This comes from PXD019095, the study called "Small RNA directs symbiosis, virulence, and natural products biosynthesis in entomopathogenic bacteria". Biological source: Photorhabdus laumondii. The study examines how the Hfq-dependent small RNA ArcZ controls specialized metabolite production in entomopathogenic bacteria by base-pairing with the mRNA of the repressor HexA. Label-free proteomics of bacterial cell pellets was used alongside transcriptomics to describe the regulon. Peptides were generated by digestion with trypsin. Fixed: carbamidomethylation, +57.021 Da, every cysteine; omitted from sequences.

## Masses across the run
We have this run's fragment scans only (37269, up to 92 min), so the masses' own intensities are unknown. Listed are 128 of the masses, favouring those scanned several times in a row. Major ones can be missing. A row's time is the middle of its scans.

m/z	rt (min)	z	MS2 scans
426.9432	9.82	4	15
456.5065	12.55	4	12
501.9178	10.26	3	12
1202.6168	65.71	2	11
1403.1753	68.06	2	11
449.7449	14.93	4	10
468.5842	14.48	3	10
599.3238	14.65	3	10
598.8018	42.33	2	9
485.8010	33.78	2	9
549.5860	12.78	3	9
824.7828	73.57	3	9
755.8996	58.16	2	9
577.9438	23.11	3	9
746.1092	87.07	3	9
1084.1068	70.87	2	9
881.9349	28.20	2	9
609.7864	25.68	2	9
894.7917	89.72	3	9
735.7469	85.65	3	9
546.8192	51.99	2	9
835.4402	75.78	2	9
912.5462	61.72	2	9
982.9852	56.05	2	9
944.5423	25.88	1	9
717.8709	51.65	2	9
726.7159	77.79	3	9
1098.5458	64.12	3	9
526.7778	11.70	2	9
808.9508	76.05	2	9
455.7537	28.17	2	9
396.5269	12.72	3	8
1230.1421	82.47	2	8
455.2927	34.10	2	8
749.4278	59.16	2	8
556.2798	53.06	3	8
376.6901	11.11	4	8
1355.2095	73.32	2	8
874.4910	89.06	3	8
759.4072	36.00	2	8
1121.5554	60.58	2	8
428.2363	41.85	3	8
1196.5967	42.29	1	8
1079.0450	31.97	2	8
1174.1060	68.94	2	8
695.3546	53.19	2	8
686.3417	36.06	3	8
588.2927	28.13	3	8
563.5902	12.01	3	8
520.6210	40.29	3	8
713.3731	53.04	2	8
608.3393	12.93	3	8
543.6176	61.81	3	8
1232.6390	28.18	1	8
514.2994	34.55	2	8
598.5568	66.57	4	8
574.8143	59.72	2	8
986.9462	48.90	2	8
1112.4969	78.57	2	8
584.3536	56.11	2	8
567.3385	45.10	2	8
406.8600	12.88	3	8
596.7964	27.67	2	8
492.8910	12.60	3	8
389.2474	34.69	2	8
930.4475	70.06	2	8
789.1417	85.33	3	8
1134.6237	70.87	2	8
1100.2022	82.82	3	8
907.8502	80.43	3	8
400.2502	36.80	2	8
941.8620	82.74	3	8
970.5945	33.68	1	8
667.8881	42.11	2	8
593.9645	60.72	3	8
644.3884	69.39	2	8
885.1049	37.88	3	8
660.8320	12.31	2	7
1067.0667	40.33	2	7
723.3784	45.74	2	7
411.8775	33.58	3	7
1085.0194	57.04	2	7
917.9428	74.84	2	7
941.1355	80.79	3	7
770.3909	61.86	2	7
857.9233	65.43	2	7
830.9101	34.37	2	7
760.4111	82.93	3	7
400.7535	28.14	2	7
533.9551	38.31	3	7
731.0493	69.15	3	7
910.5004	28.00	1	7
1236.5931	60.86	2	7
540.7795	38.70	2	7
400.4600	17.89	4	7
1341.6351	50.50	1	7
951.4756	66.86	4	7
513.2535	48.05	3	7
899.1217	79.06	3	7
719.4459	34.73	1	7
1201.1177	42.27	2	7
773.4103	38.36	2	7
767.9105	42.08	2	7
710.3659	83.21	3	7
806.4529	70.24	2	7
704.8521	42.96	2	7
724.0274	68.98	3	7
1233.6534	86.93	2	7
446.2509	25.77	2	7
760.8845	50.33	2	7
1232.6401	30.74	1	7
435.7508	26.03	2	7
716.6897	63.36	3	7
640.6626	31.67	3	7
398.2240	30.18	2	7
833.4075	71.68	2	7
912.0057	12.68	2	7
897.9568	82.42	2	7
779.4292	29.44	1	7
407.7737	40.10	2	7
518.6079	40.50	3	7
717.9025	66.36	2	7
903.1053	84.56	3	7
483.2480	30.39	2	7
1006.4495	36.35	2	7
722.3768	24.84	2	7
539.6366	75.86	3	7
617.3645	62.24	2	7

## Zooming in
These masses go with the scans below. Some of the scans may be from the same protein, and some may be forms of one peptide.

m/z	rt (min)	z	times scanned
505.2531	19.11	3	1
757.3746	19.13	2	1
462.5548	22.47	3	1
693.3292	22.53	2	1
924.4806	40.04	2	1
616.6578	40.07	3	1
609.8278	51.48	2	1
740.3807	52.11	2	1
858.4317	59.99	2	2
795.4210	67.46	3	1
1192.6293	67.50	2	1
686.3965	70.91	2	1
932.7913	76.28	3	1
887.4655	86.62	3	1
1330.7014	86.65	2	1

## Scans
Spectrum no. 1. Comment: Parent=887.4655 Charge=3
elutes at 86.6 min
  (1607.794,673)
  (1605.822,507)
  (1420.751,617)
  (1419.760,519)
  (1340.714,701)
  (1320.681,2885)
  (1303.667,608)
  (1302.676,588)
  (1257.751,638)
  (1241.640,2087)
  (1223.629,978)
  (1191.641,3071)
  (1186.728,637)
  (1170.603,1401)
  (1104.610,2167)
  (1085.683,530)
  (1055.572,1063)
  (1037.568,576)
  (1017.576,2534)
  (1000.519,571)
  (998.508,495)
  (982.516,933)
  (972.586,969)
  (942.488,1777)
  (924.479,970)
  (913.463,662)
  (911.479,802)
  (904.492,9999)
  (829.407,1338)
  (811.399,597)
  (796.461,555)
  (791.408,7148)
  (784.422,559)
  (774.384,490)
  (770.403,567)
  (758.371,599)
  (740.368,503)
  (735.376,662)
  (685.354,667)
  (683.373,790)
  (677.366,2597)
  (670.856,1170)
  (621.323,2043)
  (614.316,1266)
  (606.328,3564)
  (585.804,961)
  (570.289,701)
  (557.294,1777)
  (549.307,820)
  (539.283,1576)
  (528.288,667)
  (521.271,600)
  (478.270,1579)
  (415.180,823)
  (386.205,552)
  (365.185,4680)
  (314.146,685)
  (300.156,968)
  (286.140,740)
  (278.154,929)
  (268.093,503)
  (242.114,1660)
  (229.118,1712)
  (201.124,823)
Hits:
* ATSPSISNALIDAVESSILNAGAISMK	99%
From: Dehydrogenase (GPY51_07130, A0A6L9JHI4)
Marked peaks:
m/z 201.124: internal SI
m/z 229.118: internal ID
m/z 242.114: b3-H2O
m/z 278.154: y2
m/z 286.140: internal TSP
m/z 300.156: internal IDA
m/z 314.146: internal NAGA
m/z 365.185: y3
m/z 386.205: internal ISNA
m/z 415.180: internal DAVE
m/z 478.270: y4
m/z 539.283: b6-H2O
m/z 549.307: y5
m/z 557.294: b6
m/z 570.289: internal PSISNA
m/z 606.328: y6
m/z 677.366: y7
m/z 758.371: b8
m/z 774.384: y8-NH3
m/z 791.408: y8
m/z 811.399: b9-H2O
m/z 829.407: b9
m/z 904.492: y9
m/z 924.479: b10-H2O
m/z 942.488: b10
m/z 1017.576: y10
m/z 1037.568: b11-H2O
m/z 1055.572: b11
m/z 1104.610: y11
m/z 1170.603: b12
m/z 1191.641: y12
m/z 1223.629: b13-H2O
m/z 1241.640: b13
m/z 1302.676: y13-H2O
m/z 1303.667: y13-NH3
m/z 1320.681: y13
m/z 1340.714: b14
m/z 1419.760: y14
m/z 1420.751: y14 M+1
m/z 1605.822: y16

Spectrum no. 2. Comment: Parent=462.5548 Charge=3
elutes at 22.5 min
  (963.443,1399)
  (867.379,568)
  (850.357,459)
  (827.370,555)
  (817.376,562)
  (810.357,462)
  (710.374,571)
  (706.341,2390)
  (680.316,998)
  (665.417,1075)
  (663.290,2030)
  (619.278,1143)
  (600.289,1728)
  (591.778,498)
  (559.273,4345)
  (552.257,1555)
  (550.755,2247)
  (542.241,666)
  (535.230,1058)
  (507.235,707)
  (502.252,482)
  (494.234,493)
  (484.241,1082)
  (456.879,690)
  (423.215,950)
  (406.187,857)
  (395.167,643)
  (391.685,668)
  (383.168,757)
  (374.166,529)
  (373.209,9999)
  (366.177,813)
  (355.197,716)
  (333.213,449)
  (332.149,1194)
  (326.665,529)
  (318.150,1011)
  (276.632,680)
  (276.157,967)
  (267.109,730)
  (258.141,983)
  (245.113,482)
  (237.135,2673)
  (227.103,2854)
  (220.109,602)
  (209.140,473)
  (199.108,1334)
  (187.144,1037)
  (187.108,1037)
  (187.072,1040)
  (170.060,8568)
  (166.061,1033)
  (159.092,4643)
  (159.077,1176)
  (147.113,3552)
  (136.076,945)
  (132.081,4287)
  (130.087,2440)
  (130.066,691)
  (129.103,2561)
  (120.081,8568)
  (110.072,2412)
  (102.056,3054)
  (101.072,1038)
Hits:
* WVHEQFGEPEK	99%
From: Pyocin immunity protein (GPY51_13235, A0A6L9JPS9)
Marked peaks:
m/z 101.072: Q immonium
m/z 102.056: E immonium
m/z 110.072: H immonium
m/z 120.081: F immonium
m/z 129.103: y1-H2O
m/z 130.087: y1-NH3
m/z 147.113: y1
m/z 159.077: internal GE-CO
m/z 159.092: W immonium
m/z 187.072: internal GE
m/z 187.108: y3(2+)
m/z 199.108: internal EP-CO
m/z 209.140: internal VH-CO
m/z 227.103: internal EP
m/z 237.135: internal VH
m/z 258.141: y2-H2O
m/z 267.109: internal HE
m/z 276.157: y2
m/z 276.632: b4(2+)
m/z 332.149: b5-NH3(2+)
m/z 355.197: y3-H2O
m/z 366.177: internal VHE
m/z 373.209: y3
m/z 395.167: internal HEQ
m/z 423.215: b3
m/z 456.879: parent-NH3(3+)
m/z 484.241: y4-H2O
m/z 494.234: internal VHEQ
m/z 502.252: y4
m/z 542.241: y5-NH3
m/z 550.755: y9(2+)
m/z 552.257: b4
m/z 559.273: y5
m/z 591.778: y10-NH3(2+)
m/z 600.289: y10(2+)
m/z 663.290: b5-NH3
m/z 680.316: b5
m/z 706.341: y6
m/z 810.357: b6-NH3
m/z 817.376: y7-NH3
m/z 867.379: b7-NH3
m/z 963.443: y8

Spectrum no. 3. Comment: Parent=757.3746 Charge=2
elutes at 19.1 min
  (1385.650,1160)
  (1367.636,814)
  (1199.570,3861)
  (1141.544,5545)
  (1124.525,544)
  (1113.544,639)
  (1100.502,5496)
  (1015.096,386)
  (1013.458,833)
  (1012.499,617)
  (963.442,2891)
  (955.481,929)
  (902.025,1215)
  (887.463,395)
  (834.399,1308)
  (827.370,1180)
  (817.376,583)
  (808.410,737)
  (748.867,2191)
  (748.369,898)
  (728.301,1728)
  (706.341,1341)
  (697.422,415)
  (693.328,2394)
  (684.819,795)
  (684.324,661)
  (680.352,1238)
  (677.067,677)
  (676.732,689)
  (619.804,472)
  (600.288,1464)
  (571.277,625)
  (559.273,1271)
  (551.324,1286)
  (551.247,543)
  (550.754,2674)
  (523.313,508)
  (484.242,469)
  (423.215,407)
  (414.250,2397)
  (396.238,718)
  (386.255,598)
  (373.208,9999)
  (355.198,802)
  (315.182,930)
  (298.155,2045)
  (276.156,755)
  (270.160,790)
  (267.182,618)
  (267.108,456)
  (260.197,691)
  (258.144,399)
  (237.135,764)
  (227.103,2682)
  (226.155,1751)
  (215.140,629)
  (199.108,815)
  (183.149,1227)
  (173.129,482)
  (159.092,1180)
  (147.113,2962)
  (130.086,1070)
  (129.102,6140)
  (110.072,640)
Against scan 2, this peptide measures about 128.09 Da heavier. Recurring here: that scan's y1, y2, y3, y5, y6, y8, y9(2+) and y10(2+). Shifted by that mass: that scan's b4 to 680.352 (b5 here), b5 to 808.410 (b6 here).
Hits:
* KWVHEQFGEPEK	99%
From: Pyocin immunity protein (GPY51_13235, A0A6L9JPS9)
Marked peaks:
m/z 110.072: H immonium
m/z 129.102: y1-H2O
m/z 130.086: y1-NH3
m/z 147.113: y1
m/z 159.092: W immonium
m/z 199.108: internal EP-CO
m/z 227.103: internal EP
m/z 237.135: internal VH
m/z 258.144: y2-H2O
m/z 267.108: internal HE
m/z 276.156: y2
m/z 298.155: b2-NH3
m/z 315.182: b2
m/z 355.198: y3-H2O
m/z 373.208: y3
m/z 386.255: a3
m/z 396.238: b3-H2O
m/z 414.250: b3
m/z 423.215: internal WVH
m/z 484.242: y4-H2O
m/z 550.754: y9(2+)
m/z 551.247: y9(2+) M+1
m/z 559.273: y5
m/z 571.277: b9(2+)
m/z 600.288: y10(2+)
m/z 619.804: b10(2+)
m/z 680.352: b5
m/z 684.324: b11(2+)
m/z 684.819: y11-NH3(2+)
m/z 693.328: y11(2+)
m/z 706.341: y6
m/z 748.369: parent-H2O(2+)
m/z 748.867: parent-NH3(2+)
m/z 808.410: b6
m/z 817.376: y7-NH3
m/z 834.399: y7
m/z 955.481: b7
m/z 963.442: y8
m/z 1012.499: b8
m/z 1100.502: y9
m/z 1113.544: a9
m/z 1124.525: b9-NH3
m/z 1141.544: b9
m/z 1199.570: y10
m/z 1367.636: b11
m/z 1385.650: y11

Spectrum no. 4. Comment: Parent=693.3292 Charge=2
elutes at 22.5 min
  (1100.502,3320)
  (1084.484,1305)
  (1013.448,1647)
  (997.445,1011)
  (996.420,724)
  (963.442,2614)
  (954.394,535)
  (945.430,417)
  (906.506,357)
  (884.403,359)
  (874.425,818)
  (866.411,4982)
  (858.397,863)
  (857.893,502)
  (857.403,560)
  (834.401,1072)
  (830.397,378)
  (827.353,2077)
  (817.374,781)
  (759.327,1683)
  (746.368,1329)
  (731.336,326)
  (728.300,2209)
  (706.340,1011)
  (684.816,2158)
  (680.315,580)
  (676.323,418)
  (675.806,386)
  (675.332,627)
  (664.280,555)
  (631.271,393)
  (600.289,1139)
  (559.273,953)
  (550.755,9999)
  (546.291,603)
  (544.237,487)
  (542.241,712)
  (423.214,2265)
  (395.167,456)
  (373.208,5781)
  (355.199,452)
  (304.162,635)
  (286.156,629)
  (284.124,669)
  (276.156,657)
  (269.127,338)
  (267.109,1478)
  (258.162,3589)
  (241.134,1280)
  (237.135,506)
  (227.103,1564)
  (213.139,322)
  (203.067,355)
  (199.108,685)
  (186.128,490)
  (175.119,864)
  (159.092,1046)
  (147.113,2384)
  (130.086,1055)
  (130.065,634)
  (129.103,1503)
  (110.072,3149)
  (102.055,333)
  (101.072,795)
The same neutral mass as scan 2, in a different charge state and at about the same time. The peaks in common include scan 2's y1, y2, y3, y5, y6, y8, y9(2+) and y10(2+).
Hits:
* WVHEQFGEPEK	99%
From: Pyocin immunity protein (GPY51_13235, A0A6L9JPS9)
Marked peaks:
m/z 101.072: Q immonium
m/z 102.055: E immonium
m/z 110.072: H immonium
m/z 129.103: y1-H2O
m/z 130.086: y1-NH3
m/z 147.113: y1
m/z 159.092: W immonium
m/z 199.108: internal EP-CO
m/z 227.103: internal EP
m/z 237.135: internal VH
m/z 258.162: a2
m/z 267.109: internal HE
m/z 276.156: y2
m/z 284.124: internal GEP
m/z 286.156: b2
m/z 355.199: y3-H2O
m/z 373.208: y3
m/z 395.167: internal HEQ
m/z 423.214: b3
m/z 542.241: y5-NH3
m/z 550.755: y9(2+)
m/z 559.273: y5
m/z 600.289: y10(2+)
m/z 680.315: b5
m/z 684.816: parent-NH3(2+)
m/z 706.340: y6
m/z 817.374: y7-NH3
m/z 834.401: y7
m/z 884.403: b7
m/z 945.430: y8-H2O
m/z 963.442: y8
m/z 996.420: b8-NH3
m/z 1013.448: b8
m/z 1100.502: y9

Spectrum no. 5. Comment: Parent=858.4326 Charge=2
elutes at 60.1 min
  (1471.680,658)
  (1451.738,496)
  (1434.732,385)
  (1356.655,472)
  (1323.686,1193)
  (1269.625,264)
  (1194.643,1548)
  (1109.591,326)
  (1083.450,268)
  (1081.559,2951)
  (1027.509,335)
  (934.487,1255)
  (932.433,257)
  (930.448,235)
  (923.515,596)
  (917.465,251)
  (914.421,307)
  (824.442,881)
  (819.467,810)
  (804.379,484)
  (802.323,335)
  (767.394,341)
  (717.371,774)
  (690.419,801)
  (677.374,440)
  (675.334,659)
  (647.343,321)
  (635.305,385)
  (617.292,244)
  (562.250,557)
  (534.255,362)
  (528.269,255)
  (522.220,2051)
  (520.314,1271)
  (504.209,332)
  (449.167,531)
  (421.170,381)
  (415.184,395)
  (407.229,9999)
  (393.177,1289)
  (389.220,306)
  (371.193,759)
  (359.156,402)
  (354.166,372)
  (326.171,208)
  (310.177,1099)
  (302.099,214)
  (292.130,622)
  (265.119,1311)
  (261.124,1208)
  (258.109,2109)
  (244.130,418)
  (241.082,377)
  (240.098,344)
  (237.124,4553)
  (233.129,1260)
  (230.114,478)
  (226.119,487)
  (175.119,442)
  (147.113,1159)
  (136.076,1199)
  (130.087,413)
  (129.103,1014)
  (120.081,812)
Hits:
* TYQEIFDEGLIPYK	99%
From: Pyocin immunity protein (GPY51_13235, A0A6L9JPS9)
Marked peaks:
m/z 120.081: F immonium
m/z 129.103: y1-H2O
m/z 130.087: y1-NH3
m/z 136.076: Y immonium
m/z 147.113: y1
m/z 230.114: internal QE-CO
m/z 233.129: internal PY-CO
m/z 237.124: a2
m/z 240.098: internal QE-H2O
m/z 258.109: internal QE
m/z 261.124: internal PY
m/z 265.119: b2
m/z 292.130: internal YQ
m/z 302.099: internal DEG
m/z 310.177: y2
m/z 371.193: internal QEI
m/z 389.220: y3-H2O
m/z 393.177: b3
m/z 407.229: y3
m/z 415.184: internal DEGL
m/z 421.170: internal YQE
m/z 449.167: internal FDEG
m/z 504.209: b4-H2O
m/z 520.314: y4
m/z 522.220: b4
m/z 534.255: internal YQEI
m/z 617.292: b5-H2O
m/z 635.305: b5
m/z 690.419: y6
m/z 717.371: y12-H2O(2+)
m/z 819.467: y7
m/z 917.465: y8-NH3
m/z 934.487: y8
m/z 1081.559: y9
m/z 1194.643: y10
m/z 1323.686: y11
m/z 1451.738: y12

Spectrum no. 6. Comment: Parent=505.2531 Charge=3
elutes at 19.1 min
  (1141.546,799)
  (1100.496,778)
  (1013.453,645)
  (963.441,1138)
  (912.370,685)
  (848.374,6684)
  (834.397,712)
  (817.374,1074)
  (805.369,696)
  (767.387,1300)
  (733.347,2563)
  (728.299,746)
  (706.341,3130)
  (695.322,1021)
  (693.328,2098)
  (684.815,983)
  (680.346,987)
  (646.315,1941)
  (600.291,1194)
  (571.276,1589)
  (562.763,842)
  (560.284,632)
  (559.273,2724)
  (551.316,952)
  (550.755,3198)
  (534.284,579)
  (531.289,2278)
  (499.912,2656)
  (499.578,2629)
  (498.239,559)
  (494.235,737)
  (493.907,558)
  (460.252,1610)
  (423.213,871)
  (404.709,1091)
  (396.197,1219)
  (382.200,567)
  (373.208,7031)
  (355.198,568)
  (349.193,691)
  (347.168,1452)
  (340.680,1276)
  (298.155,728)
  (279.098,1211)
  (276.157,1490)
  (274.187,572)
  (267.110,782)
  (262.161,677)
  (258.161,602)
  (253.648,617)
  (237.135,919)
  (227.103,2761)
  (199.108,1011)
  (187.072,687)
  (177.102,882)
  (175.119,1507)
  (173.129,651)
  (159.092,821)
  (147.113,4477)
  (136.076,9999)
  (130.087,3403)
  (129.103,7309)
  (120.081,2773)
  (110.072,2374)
The same neutral mass as scan 3, at another charge and at about the same time. Recurring here: that scan's y5, y6, y7, y8, y9, y9(2+), y10(2+) and y11(2+).
Hits:
* KWVHEQFGEPEK	99%
From: Pyocin immunity protein (GPY51_13235, A0A6L9JPS9)
Marked peaks:
m/z 110.072: H immonium
m/z 120.081: F immonium
m/z 129.103: y1-H2O
m/z 130.087: y1-NH3
m/z 147.113: y1
m/z 159.092: W immonium
m/z 187.072: internal GE
m/z 199.108: internal EP-CO
m/z 227.103: internal EP
m/z 237.135: internal VH
m/z 267.110: internal HE
m/z 276.157: y2
m/z 298.155: b2-NH3
m/z 340.680: b5(2+)
m/z 355.198: y3-H2O
m/z 373.208: y3
m/z 396.197: b6-NH3(2+)
m/z 404.709: b6(2+)
m/z 423.213: internal WVH
m/z 494.235: internal VHEQ
m/z 498.239: b8-NH3(2+)
m/z 499.578: parent-NH3(3+)
m/z 499.912: parent-NH3(3+) M+1
m/z 534.284: b4-NH3
m/z 550.755: y9(2+)
m/z 559.273: y5
m/z 560.284: y5 M+1
m/z 562.763: b9-NH3(2+)
m/z 571.276: b9(2+)
m/z 600.291: y10(2+)
m/z 680.346: b5
m/z 684.815: y11-NH3(2+)
m/z 693.328: y11(2+)
m/z 706.341: y6
m/z 817.374: y7-NH3
m/z 834.397: y7
m/z 963.441: y8
m/z 1100.496: y9
m/z 1141.546: b9

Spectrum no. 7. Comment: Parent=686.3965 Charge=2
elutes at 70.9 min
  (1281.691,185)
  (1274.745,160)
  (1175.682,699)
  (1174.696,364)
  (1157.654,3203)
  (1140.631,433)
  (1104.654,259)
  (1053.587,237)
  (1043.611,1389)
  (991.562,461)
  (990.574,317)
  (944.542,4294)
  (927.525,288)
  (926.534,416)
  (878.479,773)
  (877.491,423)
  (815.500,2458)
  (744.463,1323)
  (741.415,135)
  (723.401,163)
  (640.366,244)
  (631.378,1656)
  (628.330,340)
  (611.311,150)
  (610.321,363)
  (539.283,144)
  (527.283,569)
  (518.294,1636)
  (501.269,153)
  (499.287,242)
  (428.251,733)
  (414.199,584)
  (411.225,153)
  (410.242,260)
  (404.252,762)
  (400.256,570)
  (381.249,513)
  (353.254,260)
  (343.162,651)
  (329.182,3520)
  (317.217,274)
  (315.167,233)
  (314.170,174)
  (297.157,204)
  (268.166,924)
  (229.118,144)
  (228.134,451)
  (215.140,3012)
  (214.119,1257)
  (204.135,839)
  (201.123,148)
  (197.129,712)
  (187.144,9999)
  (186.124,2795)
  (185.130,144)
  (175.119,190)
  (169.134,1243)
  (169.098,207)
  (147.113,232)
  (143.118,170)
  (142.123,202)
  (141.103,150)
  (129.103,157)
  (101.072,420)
Hits:
* TINVEALINSLGK	99%
From: Pyocin immunity protein (GPY51_13235, A0A6L9JPS9)
Marked peaks:
m/z 129.103: y1-H2O
m/z 147.113: y1
m/z 185.130: internal AL
m/z 186.124: y2-H2O
m/z 187.144: a2
m/z 197.129: b2-H2O
m/z 201.123: internal SL
m/z 204.135: y2
m/z 214.119: internal NV
m/z 215.140: b2
m/z 228.134: internal IN
m/z 229.118: internal VE
m/z 297.157: internal INS-H2O
m/z 314.170: internal EAL
m/z 315.167: internal INS
m/z 317.217: y3
m/z 329.182: b3
m/z 343.162: internal NVE
m/z 400.256: a4
m/z 404.252: y4
m/z 410.242: b4-H2O
m/z 411.225: b4-NH3
m/z 414.199: internal NVEA
m/z 428.251: b4
m/z 501.269: y5-NH3
m/z 518.294: y5
m/z 539.283: b5-H2O
m/z 610.321: b6-H2O
m/z 611.311: b6-NH3
m/z 628.330: b6
m/z 631.378: y6
m/z 723.401: b7-H2O
m/z 741.415: b7
m/z 744.463: y7
m/z 815.500: y8
m/z 926.534: y9-H2O
m/z 927.525: y9-NH3
m/z 944.542: y9
m/z 1043.611: y10
m/z 1140.631: y11-NH3
m/z 1157.654: y11

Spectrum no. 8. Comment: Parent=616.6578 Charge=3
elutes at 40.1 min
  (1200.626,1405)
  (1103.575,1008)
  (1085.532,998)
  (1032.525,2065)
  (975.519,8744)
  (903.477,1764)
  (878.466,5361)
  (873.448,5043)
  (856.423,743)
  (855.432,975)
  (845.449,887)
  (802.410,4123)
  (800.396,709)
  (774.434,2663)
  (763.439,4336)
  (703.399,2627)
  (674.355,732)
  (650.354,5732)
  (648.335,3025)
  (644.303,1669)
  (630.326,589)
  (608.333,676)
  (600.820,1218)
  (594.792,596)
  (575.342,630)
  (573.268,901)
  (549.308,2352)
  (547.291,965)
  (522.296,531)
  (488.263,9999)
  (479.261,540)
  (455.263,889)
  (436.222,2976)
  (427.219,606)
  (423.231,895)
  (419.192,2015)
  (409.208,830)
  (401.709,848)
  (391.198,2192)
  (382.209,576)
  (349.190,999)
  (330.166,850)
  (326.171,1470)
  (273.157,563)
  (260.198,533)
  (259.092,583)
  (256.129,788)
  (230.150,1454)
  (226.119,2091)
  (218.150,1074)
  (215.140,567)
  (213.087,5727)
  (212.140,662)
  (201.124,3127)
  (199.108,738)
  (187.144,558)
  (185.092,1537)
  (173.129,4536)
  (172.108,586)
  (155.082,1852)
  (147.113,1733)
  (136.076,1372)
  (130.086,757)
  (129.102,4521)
Hits:
* TKPTGYPGAPDITLSMAK	99%
From: Pyocin immunity protein (GPY51_13235, A0A6L9JPS9)
Marked peaks:
m/z 129.102: y1-H2O
m/z 130.086: y1-NH3
m/z 136.076: Y immonium
m/z 147.113: y1
m/z 155.082: internal PG
m/z 185.092: internal PD-CO
m/z 187.144: internal IT-CO
m/z 199.108: internal PT
m/z 201.124: y2-NH3
m/z 212.140: b2-H2O
m/z 213.087: internal PD
m/z 215.140: internal IT
m/z 218.150: y2
m/z 226.119: internal PGA
m/z 230.150: b2
m/z 256.129: internal PTG
m/z 326.171: internal PDI
m/z 330.166: internal DIT
m/z 349.190: y3
m/z 401.709: b8(2+)
m/z 419.192: y4-NH3
m/z 427.219: internal PDIT
m/z 436.222: y4
m/z 479.261: y9-H2O(2+)
m/z 488.263: y9(2+)
m/z 549.308: y5
m/z 573.268: internal PTGYPG
m/z 600.820: y12(2+)
m/z 630.326: b6-H2O
m/z 648.335: b6
m/z 650.354: y6
m/z 763.439: y7
m/z 802.410: b8
m/z 845.449: a9
m/z 855.432: b9-H2O
m/z 856.423: b9-NH3
m/z 873.448: b9
m/z 878.466: y8
m/z 975.519: y9
m/z 1085.532: b11
m/z 1103.575: y11
m/z 1200.626: y12

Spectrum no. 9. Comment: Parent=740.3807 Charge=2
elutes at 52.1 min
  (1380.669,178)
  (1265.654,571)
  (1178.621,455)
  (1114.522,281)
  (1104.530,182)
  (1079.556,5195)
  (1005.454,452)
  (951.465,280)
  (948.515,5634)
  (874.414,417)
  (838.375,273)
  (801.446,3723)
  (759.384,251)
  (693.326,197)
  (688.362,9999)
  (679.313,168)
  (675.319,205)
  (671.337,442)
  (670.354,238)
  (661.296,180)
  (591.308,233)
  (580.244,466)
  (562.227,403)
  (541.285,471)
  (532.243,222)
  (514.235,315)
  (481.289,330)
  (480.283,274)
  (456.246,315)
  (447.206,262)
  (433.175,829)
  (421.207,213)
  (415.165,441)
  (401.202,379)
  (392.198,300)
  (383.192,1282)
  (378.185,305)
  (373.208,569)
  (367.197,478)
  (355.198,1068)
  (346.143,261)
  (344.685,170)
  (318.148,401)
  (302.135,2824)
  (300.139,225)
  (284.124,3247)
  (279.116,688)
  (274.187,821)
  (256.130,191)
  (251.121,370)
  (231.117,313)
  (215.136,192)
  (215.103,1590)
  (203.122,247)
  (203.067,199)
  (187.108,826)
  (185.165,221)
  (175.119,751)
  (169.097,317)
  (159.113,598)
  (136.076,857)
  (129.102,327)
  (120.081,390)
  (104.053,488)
Hits:
* VDSVMFLPTSEVR	99%
From: Pyocin immunity protein (GPY51_13235, A0A6L9JPS9)
Marked peaks:
m/z 104.053: M immonium
m/z 120.081: F immonium
m/z 175.119: y1
m/z 187.108: a2
m/z 203.067: internal DS
m/z 203.122: internal VM-CO
m/z 215.103: b2
m/z 231.117: internal VM
m/z 251.121: internal MF-CO
m/z 274.187: y2
m/z 279.116: internal MF
m/z 284.124: b3-H2O
m/z 300.139: internal SVM-H2O
m/z 302.135: b3
m/z 318.148: internal SVM
m/z 344.685: y6(2+)
m/z 373.208: a4
m/z 378.185: internal VMF
m/z 383.192: b4-H2O
m/z 392.198: internal MFL
m/z 401.202: b4
m/z 433.175: internal DSVM
m/z 514.235: b5-H2O
m/z 532.243: b5
m/z 591.308: y5
m/z 661.296: b6-H2O
m/z 670.354: y6-H2O
m/z 671.337: y6-NH3
m/z 679.313: b6
m/z 688.362: y6
m/z 801.446: y7
m/z 948.515: y8
m/z 1079.556: y9
m/z 1178.621: y10
m/z 1265.654: y11

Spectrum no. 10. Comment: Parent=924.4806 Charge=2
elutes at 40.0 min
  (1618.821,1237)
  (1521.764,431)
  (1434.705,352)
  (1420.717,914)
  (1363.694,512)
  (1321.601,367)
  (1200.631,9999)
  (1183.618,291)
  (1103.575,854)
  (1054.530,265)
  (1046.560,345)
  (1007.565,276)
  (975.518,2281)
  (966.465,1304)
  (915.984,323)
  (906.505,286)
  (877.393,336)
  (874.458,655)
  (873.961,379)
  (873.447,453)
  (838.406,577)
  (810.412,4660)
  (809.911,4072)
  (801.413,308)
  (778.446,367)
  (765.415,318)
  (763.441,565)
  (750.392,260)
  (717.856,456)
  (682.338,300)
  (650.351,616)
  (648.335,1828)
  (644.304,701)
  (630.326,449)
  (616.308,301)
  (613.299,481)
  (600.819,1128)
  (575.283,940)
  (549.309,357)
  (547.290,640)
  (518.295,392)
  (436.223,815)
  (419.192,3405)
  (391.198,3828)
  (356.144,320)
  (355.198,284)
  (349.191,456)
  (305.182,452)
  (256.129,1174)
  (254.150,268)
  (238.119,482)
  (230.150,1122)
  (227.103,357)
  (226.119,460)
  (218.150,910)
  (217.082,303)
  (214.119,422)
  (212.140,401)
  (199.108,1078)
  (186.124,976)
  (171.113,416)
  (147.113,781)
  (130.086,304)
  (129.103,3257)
Same neutral mass as scan 8, at another charge and at about the same time. The peaks in common include scan 8's y4, y5, y6, y7, y9, y11, y12 and y12(2+).
Hits:
* TKPTGYPGAPDITLSMAK	99%
From: Pyocin immunity protein (GPY51_13235, A0A6L9JPS9)
Marked peaks:
m/z 129.103: y1-H2O
m/z 130.086: y1-NH3
m/z 147.113: y1
m/z 171.113: internal PT-CO
m/z 199.108: internal PT
m/z 212.140: b2-H2O
m/z 218.150: y2
m/z 226.119: internal PGA
m/z 230.150: b2
m/z 238.119: internal PTG-H2O
m/z 256.129: internal PTG
m/z 349.191: y3
m/z 419.192: y4-NH3
m/z 436.223: y4
m/z 549.309: y5
m/z 600.819: y12(2+)
m/z 630.326: b6-H2O
m/z 648.335: b6
m/z 650.351: y6
m/z 750.392: b15(2+)
m/z 763.441: y7
m/z 809.911: y16(2+)
m/z 810.412: y16(2+) M+1
m/z 873.447: b9
m/z 873.961: y17(2+)
m/z 874.458: y17(2+) M+1
m/z 975.518: y9
m/z 1046.560: y10
m/z 1103.575: y11
m/z 1200.631: y12
m/z 1363.694: y13
m/z 1420.717: y14
m/z 1521.764: y15
m/z 1618.821: y16

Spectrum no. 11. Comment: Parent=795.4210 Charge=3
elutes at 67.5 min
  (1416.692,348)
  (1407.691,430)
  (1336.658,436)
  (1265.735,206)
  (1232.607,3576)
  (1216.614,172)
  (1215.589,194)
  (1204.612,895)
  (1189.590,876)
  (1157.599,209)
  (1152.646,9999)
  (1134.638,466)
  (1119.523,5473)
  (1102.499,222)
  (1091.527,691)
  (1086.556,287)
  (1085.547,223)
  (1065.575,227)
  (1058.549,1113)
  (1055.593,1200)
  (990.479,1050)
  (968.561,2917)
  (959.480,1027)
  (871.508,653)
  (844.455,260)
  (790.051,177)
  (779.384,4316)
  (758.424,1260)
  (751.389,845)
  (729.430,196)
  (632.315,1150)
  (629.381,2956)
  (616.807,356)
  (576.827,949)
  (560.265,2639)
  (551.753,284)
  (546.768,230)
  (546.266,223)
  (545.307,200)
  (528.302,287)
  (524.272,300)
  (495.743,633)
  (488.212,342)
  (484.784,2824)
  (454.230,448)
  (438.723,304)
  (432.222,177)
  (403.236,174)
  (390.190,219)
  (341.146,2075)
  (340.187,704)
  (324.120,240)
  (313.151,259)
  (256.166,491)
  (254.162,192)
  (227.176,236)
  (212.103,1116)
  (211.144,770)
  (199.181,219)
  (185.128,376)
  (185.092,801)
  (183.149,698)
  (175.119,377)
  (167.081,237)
Hits:
* RPSYQFPNELPSPLEPLMIR	99%
From: Pyocin immunity protein (GPY51_13235, A0A6L9JPS9)
Marked peaks:
m/z 167.081: internal PS-H2O
m/z 175.119: y1
m/z 183.149: internal LP-CO
m/z 185.092: internal PS
m/z 211.144: internal LP
m/z 212.103: internal PN
m/z 254.162: b2
m/z 340.187: internal ELP
m/z 341.146: internal PNE
m/z 438.723: b7(2+)
m/z 454.230: internal PNEL
m/z 484.784: y8(2+)
m/z 488.212: internal FPNE
m/z 495.743: b8(2+)
m/z 524.272: internal PSPLE
m/z 528.302: y9(2+)
m/z 551.753: b9-NH3(2+)
m/z 560.265: b9(2+)
m/z 576.827: y10(2+)
m/z 616.807: b10(2+)
m/z 629.381: y5
m/z 632.315: b5
m/z 751.389: a6
m/z 758.424: y6
m/z 779.384: b6
m/z 871.508: y7
m/z 968.561: y8
m/z 990.479: b8
m/z 1055.593: y9
m/z 1091.527: a9
m/z 1102.499: b9-NH3
m/z 1119.523: b9
m/z 1134.638: y10-H2O
m/z 1152.646: y10
m/z 1204.612: a10
m/z 1215.589: b10-NH3
m/z 1232.607: b10
m/z 1265.735: y11
m/z 1416.692: b12

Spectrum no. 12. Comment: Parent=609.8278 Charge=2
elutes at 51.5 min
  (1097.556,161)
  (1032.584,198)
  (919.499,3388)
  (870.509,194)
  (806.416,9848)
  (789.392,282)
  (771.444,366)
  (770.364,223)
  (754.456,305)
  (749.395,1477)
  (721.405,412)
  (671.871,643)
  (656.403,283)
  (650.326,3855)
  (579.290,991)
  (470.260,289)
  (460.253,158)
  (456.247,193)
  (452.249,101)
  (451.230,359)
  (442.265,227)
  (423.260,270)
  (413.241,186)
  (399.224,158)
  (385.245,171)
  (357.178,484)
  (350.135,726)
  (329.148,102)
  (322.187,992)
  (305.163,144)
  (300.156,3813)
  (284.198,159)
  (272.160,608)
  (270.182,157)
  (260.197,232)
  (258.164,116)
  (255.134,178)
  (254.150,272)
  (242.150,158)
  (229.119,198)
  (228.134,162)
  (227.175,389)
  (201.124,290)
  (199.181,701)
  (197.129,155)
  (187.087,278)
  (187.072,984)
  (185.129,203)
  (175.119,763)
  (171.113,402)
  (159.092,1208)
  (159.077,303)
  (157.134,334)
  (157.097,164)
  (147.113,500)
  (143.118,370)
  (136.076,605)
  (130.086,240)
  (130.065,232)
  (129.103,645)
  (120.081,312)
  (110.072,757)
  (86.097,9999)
Hits:
* ADILGVAQEFR	99%
From: Dehydrogenase (GPY51_07130, A0A6L9JHI4)
Marked peaks:
m/z 86.097: L/I immonium
m/z 120.081: F immonium
m/z 129.103: internal GV-CO
m/z 143.118: internal LG-CO
m/z 157.097: internal GV
m/z 159.077: a2
m/z 171.113: internal LG
m/z 175.119: y1
m/z 187.072: b2
m/z 199.181: internal IL-CO
m/z 201.124: internal DI-CO
m/z 227.175: internal IL
m/z 228.134: internal GVA
m/z 229.119: internal DI
m/z 270.182: internal LGV
m/z 272.160: a3
m/z 284.198: internal ILG
m/z 300.156: b3
m/z 305.163: y2-NH3
m/z 322.187: y2
m/z 329.148: internal AQE
m/z 385.245: a4
m/z 399.224: internal DILG
m/z 413.241: b4
m/z 442.265: a5
m/z 451.230: y3
m/z 452.249: b5-H2O
m/z 460.253: y8(2+)
m/z 470.260: b5
m/z 579.290: y4
m/z 650.326: y5
m/z 749.395: y6
m/z 789.392: y7-NH3
m/z 806.416: y7
m/z 919.499: y8
m/z 1032.584: y9

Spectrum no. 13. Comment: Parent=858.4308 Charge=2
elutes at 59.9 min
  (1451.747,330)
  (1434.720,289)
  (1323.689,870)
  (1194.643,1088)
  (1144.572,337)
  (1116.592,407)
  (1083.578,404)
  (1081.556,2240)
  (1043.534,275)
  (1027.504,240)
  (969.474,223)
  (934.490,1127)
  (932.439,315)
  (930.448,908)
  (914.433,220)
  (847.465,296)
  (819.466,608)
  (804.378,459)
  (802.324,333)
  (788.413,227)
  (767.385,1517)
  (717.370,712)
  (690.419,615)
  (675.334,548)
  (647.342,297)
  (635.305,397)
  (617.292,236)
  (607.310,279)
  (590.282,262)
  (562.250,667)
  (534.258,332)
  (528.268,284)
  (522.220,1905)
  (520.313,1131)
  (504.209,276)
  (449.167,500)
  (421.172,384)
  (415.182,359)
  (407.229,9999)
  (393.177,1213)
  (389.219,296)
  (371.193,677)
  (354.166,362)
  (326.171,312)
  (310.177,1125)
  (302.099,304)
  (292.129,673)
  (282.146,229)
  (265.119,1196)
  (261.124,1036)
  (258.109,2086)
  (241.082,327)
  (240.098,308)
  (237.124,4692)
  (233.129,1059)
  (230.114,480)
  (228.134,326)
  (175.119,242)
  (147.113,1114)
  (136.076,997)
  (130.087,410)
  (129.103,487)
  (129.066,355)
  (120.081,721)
The same precursor as scan 5 and at about the same time. Recurring here: that scan's y4, y6, y7, y8, y9, y10, y11 and y12.
Hits:
* TYQEIFDEGLIPYK	99%
From: Pyocin immunity protein (GPY51_13235, A0A6L9JPS9)
Marked peaks:
m/z 120.081: F immonium
m/z 129.103: y1-H2O
m/z 130.087: y1-NH3
m/z 136.076: Y immonium
m/z 147.113: y1
m/z 230.114: internal QE-CO
m/z 233.129: internal PY-CO
m/z 237.124: a2
m/z 240.098: internal QE-H2O
m/z 258.109: internal QE
m/z 261.124: internal PY
m/z 265.119: b2
m/z 292.129: internal YQ
m/z 302.099: internal DEG
m/z 310.177: y2
m/z 371.193: internal QEI
m/z 389.219: y3-H2O
m/z 393.177: b3
m/z 407.229: y3
m/z 415.182: internal DEGL
m/z 421.172: internal YQE
m/z 449.167: internal FDEG
m/z 504.209: b4-H2O
m/z 520.313: y4
m/z 522.220: b4
m/z 534.258: internal YQEI
m/z 607.310: a5
m/z 617.292: b5-H2O
m/z 635.305: b5
m/z 690.419: y6
m/z 717.370: y12-H2O(2+)
m/z 819.466: y7
m/z 934.490: y8
m/z 1081.556: y9
m/z 1194.643: y10
m/z 1323.689: y11
m/z 1434.720: y12-NH3
m/z 1451.747: y12

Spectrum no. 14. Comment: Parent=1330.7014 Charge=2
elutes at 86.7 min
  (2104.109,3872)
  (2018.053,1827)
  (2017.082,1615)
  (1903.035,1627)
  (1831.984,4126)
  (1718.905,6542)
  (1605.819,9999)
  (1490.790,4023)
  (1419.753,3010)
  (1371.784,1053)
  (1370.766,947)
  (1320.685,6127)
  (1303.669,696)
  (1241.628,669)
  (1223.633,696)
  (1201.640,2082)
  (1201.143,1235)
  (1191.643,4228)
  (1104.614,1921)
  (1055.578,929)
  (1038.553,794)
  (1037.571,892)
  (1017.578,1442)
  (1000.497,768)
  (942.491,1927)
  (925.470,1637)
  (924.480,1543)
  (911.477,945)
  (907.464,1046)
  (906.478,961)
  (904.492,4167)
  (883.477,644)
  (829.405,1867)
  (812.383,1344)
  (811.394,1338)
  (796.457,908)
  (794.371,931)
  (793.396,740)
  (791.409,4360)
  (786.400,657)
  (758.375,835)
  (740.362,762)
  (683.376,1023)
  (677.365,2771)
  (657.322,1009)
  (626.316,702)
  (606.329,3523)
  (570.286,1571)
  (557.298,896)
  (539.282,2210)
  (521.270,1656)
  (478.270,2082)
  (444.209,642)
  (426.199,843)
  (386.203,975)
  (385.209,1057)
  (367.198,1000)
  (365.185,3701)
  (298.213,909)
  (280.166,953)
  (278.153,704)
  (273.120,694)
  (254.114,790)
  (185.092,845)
Same neutral mass as scan 1, in a different charge state and at about the same time. Recurring here: that scan's y8, y9, y10, y11, y12, y13, y14 and y16.
Hits:
* ATSPSISNALIDAVESSILNAGAISMK	99%
From: Dehydrogenase (GPY51_07130, A0A6L9JHI4)
Marked peaks:
m/z 185.092: internal SP
m/z 273.120: internal SNA
m/z 278.153: y2
m/z 298.213: internal ALI
m/z 365.185: y3
m/z 385.209: internal SPSI
m/z 386.203: internal ISNA
m/z 426.199: b5-H2O
m/z 444.209: b5
m/z 478.270: y4
m/z 539.282: b6-H2O
m/z 557.298: b6
m/z 570.286: internal PSISNA
m/z 606.329: y6
m/z 626.316: b7-H2O
m/z 677.365: y7
m/z 740.362: b8-H2O
m/z 758.375: b8
m/z 791.409: y8
m/z 811.394: b9-H2O
m/z 812.383: b9-NH3
m/z 829.405: b9
m/z 904.492: y9
m/z 924.480: b10-H2O
m/z 925.470: b10-NH3
m/z 942.491: b10
m/z 1017.578: y10
m/z 1037.571: b11-H2O
m/z 1038.553: b11-NH3
m/z 1055.578: b11
m/z 1104.614: y11
m/z 1191.643: y12
m/z 1201.143: y24(2+)
m/z 1201.640: y24(2+) M+1
m/z 1223.633: b13-H2O
m/z 1241.628: b13
m/z 1303.669: y13-NH3
m/z 1320.685: y13
m/z 1419.753: y14
m/z 1490.790: y15
m/z 1605.819: y16
m/z 1718.905: y17
m/z 1831.984: y18
m/z 1903.035: y19
m/z 2017.082: y20
m/z 2018.053: y20 M+1
m/z 2104.109: y21

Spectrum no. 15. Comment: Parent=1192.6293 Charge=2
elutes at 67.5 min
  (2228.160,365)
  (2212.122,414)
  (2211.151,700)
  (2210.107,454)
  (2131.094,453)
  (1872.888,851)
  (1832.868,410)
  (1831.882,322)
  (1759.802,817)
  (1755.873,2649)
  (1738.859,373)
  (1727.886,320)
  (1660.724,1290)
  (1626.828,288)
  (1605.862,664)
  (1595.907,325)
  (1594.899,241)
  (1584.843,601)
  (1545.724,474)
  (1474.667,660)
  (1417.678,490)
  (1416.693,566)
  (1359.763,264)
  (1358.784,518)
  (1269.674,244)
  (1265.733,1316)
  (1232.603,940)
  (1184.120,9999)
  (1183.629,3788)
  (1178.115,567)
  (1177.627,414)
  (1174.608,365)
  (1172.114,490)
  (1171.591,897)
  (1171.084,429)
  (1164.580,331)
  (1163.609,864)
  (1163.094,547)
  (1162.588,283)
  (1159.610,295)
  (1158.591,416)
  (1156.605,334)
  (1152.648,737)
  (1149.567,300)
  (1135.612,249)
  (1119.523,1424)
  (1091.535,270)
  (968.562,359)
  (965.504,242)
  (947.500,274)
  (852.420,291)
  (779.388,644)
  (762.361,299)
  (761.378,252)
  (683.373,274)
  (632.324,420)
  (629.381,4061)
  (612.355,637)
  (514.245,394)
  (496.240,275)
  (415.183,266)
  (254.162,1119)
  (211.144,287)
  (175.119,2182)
The same neutral mass as scan 11, in a different charge state and at about the same time. Shared peaks include that scan's b9, b10, b12, y1, y5, y8, y10 and y11.
Hits:
* RPSYQFPNELPSPLEPLMIR	99%
From: Pyocin immunity protein (GPY51_13235, A0A6L9JPS9)
Marked peaks:
m/z 175.119: y1
m/z 211.144: internal LP
m/z 254.162: b2
m/z 612.355: y5-NH3
m/z 629.381: y5
m/z 761.378: b6-H2O
m/z 762.361: b6-NH3
m/z 779.388: b6
m/z 968.562: y8
m/z 1091.535: a9
m/z 1119.523: b9
m/z 1135.612: y10-NH3
m/z 1152.648: y10
m/z 1183.629: parent-H2O(2+)
m/z 1184.120: parent-NH3(2+)
m/z 1232.603: b10
m/z 1265.733: y11
m/z 1416.693: b12
m/z 1417.678: b12 M+1
m/z 1605.862: y14
m/z 1626.828: b14
m/z 1727.886: a15
m/z 1738.859: b15-NH3
m/z 1755.873: b15
m/z 2131.094: y18
m/z 2228.160: y19

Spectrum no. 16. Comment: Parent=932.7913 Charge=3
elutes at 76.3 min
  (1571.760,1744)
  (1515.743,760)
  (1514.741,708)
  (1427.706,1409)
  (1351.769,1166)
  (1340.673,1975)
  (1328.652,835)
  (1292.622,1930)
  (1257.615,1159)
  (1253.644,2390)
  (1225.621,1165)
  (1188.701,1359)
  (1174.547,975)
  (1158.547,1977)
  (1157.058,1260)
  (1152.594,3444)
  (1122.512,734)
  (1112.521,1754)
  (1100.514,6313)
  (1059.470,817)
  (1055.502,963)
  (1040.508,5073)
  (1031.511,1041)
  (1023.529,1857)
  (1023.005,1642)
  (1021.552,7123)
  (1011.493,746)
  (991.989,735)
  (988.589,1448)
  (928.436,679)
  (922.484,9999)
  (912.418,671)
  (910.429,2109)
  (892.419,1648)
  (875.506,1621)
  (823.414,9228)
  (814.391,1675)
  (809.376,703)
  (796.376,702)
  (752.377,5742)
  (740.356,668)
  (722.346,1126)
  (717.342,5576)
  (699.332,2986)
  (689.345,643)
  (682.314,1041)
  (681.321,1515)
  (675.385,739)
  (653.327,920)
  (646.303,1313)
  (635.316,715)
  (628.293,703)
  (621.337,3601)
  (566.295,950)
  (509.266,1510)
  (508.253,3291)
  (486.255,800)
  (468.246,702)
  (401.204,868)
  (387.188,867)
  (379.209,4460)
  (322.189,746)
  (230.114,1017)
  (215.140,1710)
Hits:
* LTTQSDAPPGSGLGSSSTMVVAMLEGFR	99%
From: Dehydrogenase (GPY51_07130, A0A6L9JHI4)
Marked peaks:
m/z 215.140: b2
m/z 230.114: internal TQ
m/z 322.189: y2
m/z 379.209: y3
m/z 508.253: y4
m/z 509.266: internal PPGSGL
m/z 621.337: y5
m/z 628.293: b6-H2O
m/z 646.303: b6
m/z 689.345: a7
m/z 699.332: b7-H2O
m/z 717.342: b7
m/z 752.377: y6
m/z 814.391: b8
m/z 823.414: y7
m/z 922.484: y8
m/z 991.989: y20(2+)
m/z 1021.552: y9
m/z 1031.511: y21-H2O(2+)
m/z 1040.508: y21(2+)
m/z 1055.502: b11
m/z 1112.521: b12
m/z 1152.594: y10
m/z 1253.644: y11
m/z 1340.673: y12
m/z 1427.706: y13
m/z 1514.741: y14
m/z 1515.743: y14 M+1
m/z 1571.760: y15

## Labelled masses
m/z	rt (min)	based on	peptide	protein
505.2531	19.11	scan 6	KWVHEQFGEPEK	Pyocin immunity protein (A0A6L9JPS9)
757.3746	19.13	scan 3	KWVHEQFGEPEK	Pyocin immunity protein (A0A6L9JPS9)
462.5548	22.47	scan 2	WVHEQFGEPEK	Pyocin immunity protein (A0A6L9JPS9)
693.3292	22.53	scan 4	WVHEQFGEPEK	Pyocin immunity protein (A0A6L9JPS9)
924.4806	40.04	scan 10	TKPTGYPGAPDITLSMAK	Pyocin immunity protein (A0A6L9JPS9)
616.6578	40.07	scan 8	TKPTGYPGAPDITLSMAK	Pyocin immunity protein (A0A6L9JPS9)
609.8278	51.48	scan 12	ADILGVAQEFR	Dehydrogenase (A0A6L9JHI4)
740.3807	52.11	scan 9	VDSVMFLPTSEVR	Pyocin immunity protein (A0A6L9JPS9)
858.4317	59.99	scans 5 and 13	TYQEIFDEGLIPYK	Pyocin immunity protein (A0A6L9JPS9)
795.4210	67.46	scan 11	RPSYQFPNELPSPLEPLMIR	Pyocin immunity protein (A0A6L9JPS9)
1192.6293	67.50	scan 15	RPSYQFPNELPSPLEPLMIR	Pyocin immunity protein (A0A6L9JPS9)
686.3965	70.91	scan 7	TINVEALINSLGK	Pyocin immunity protein (A0A6L9JPS9)
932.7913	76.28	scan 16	LTTQSDAPPGSGLGSSSTMVVAMLEGFR	Dehydrogenase (A0A6L9JHI4)
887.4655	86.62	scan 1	ATSPSISNALIDAVESSILNAGAISMK	Dehydrogenase (A0A6L9JHI4)
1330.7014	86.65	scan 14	ATSPSISNALIDAVESSILNAGAISMK	Dehydrogenase (A0A6L9JHI4)

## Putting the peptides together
- Scans 1, 12, 14 and 16: 3 peptides of Dehydrogenase (GPY51_07130, A0A6L9JHI4). These scans cover residues 102-129, 250-260 and 268-294 of its 342 residues.
- Scans 2, 3, 4, 5, 6, 7, 8, 9, 10, 11, 13 and 15: 7 peptides of Pyocin immunity protein (GPY51_13235, A0A6L9JPS9). These scans cover residues 2-46, 72-103 and 142-154 of its 155 residues.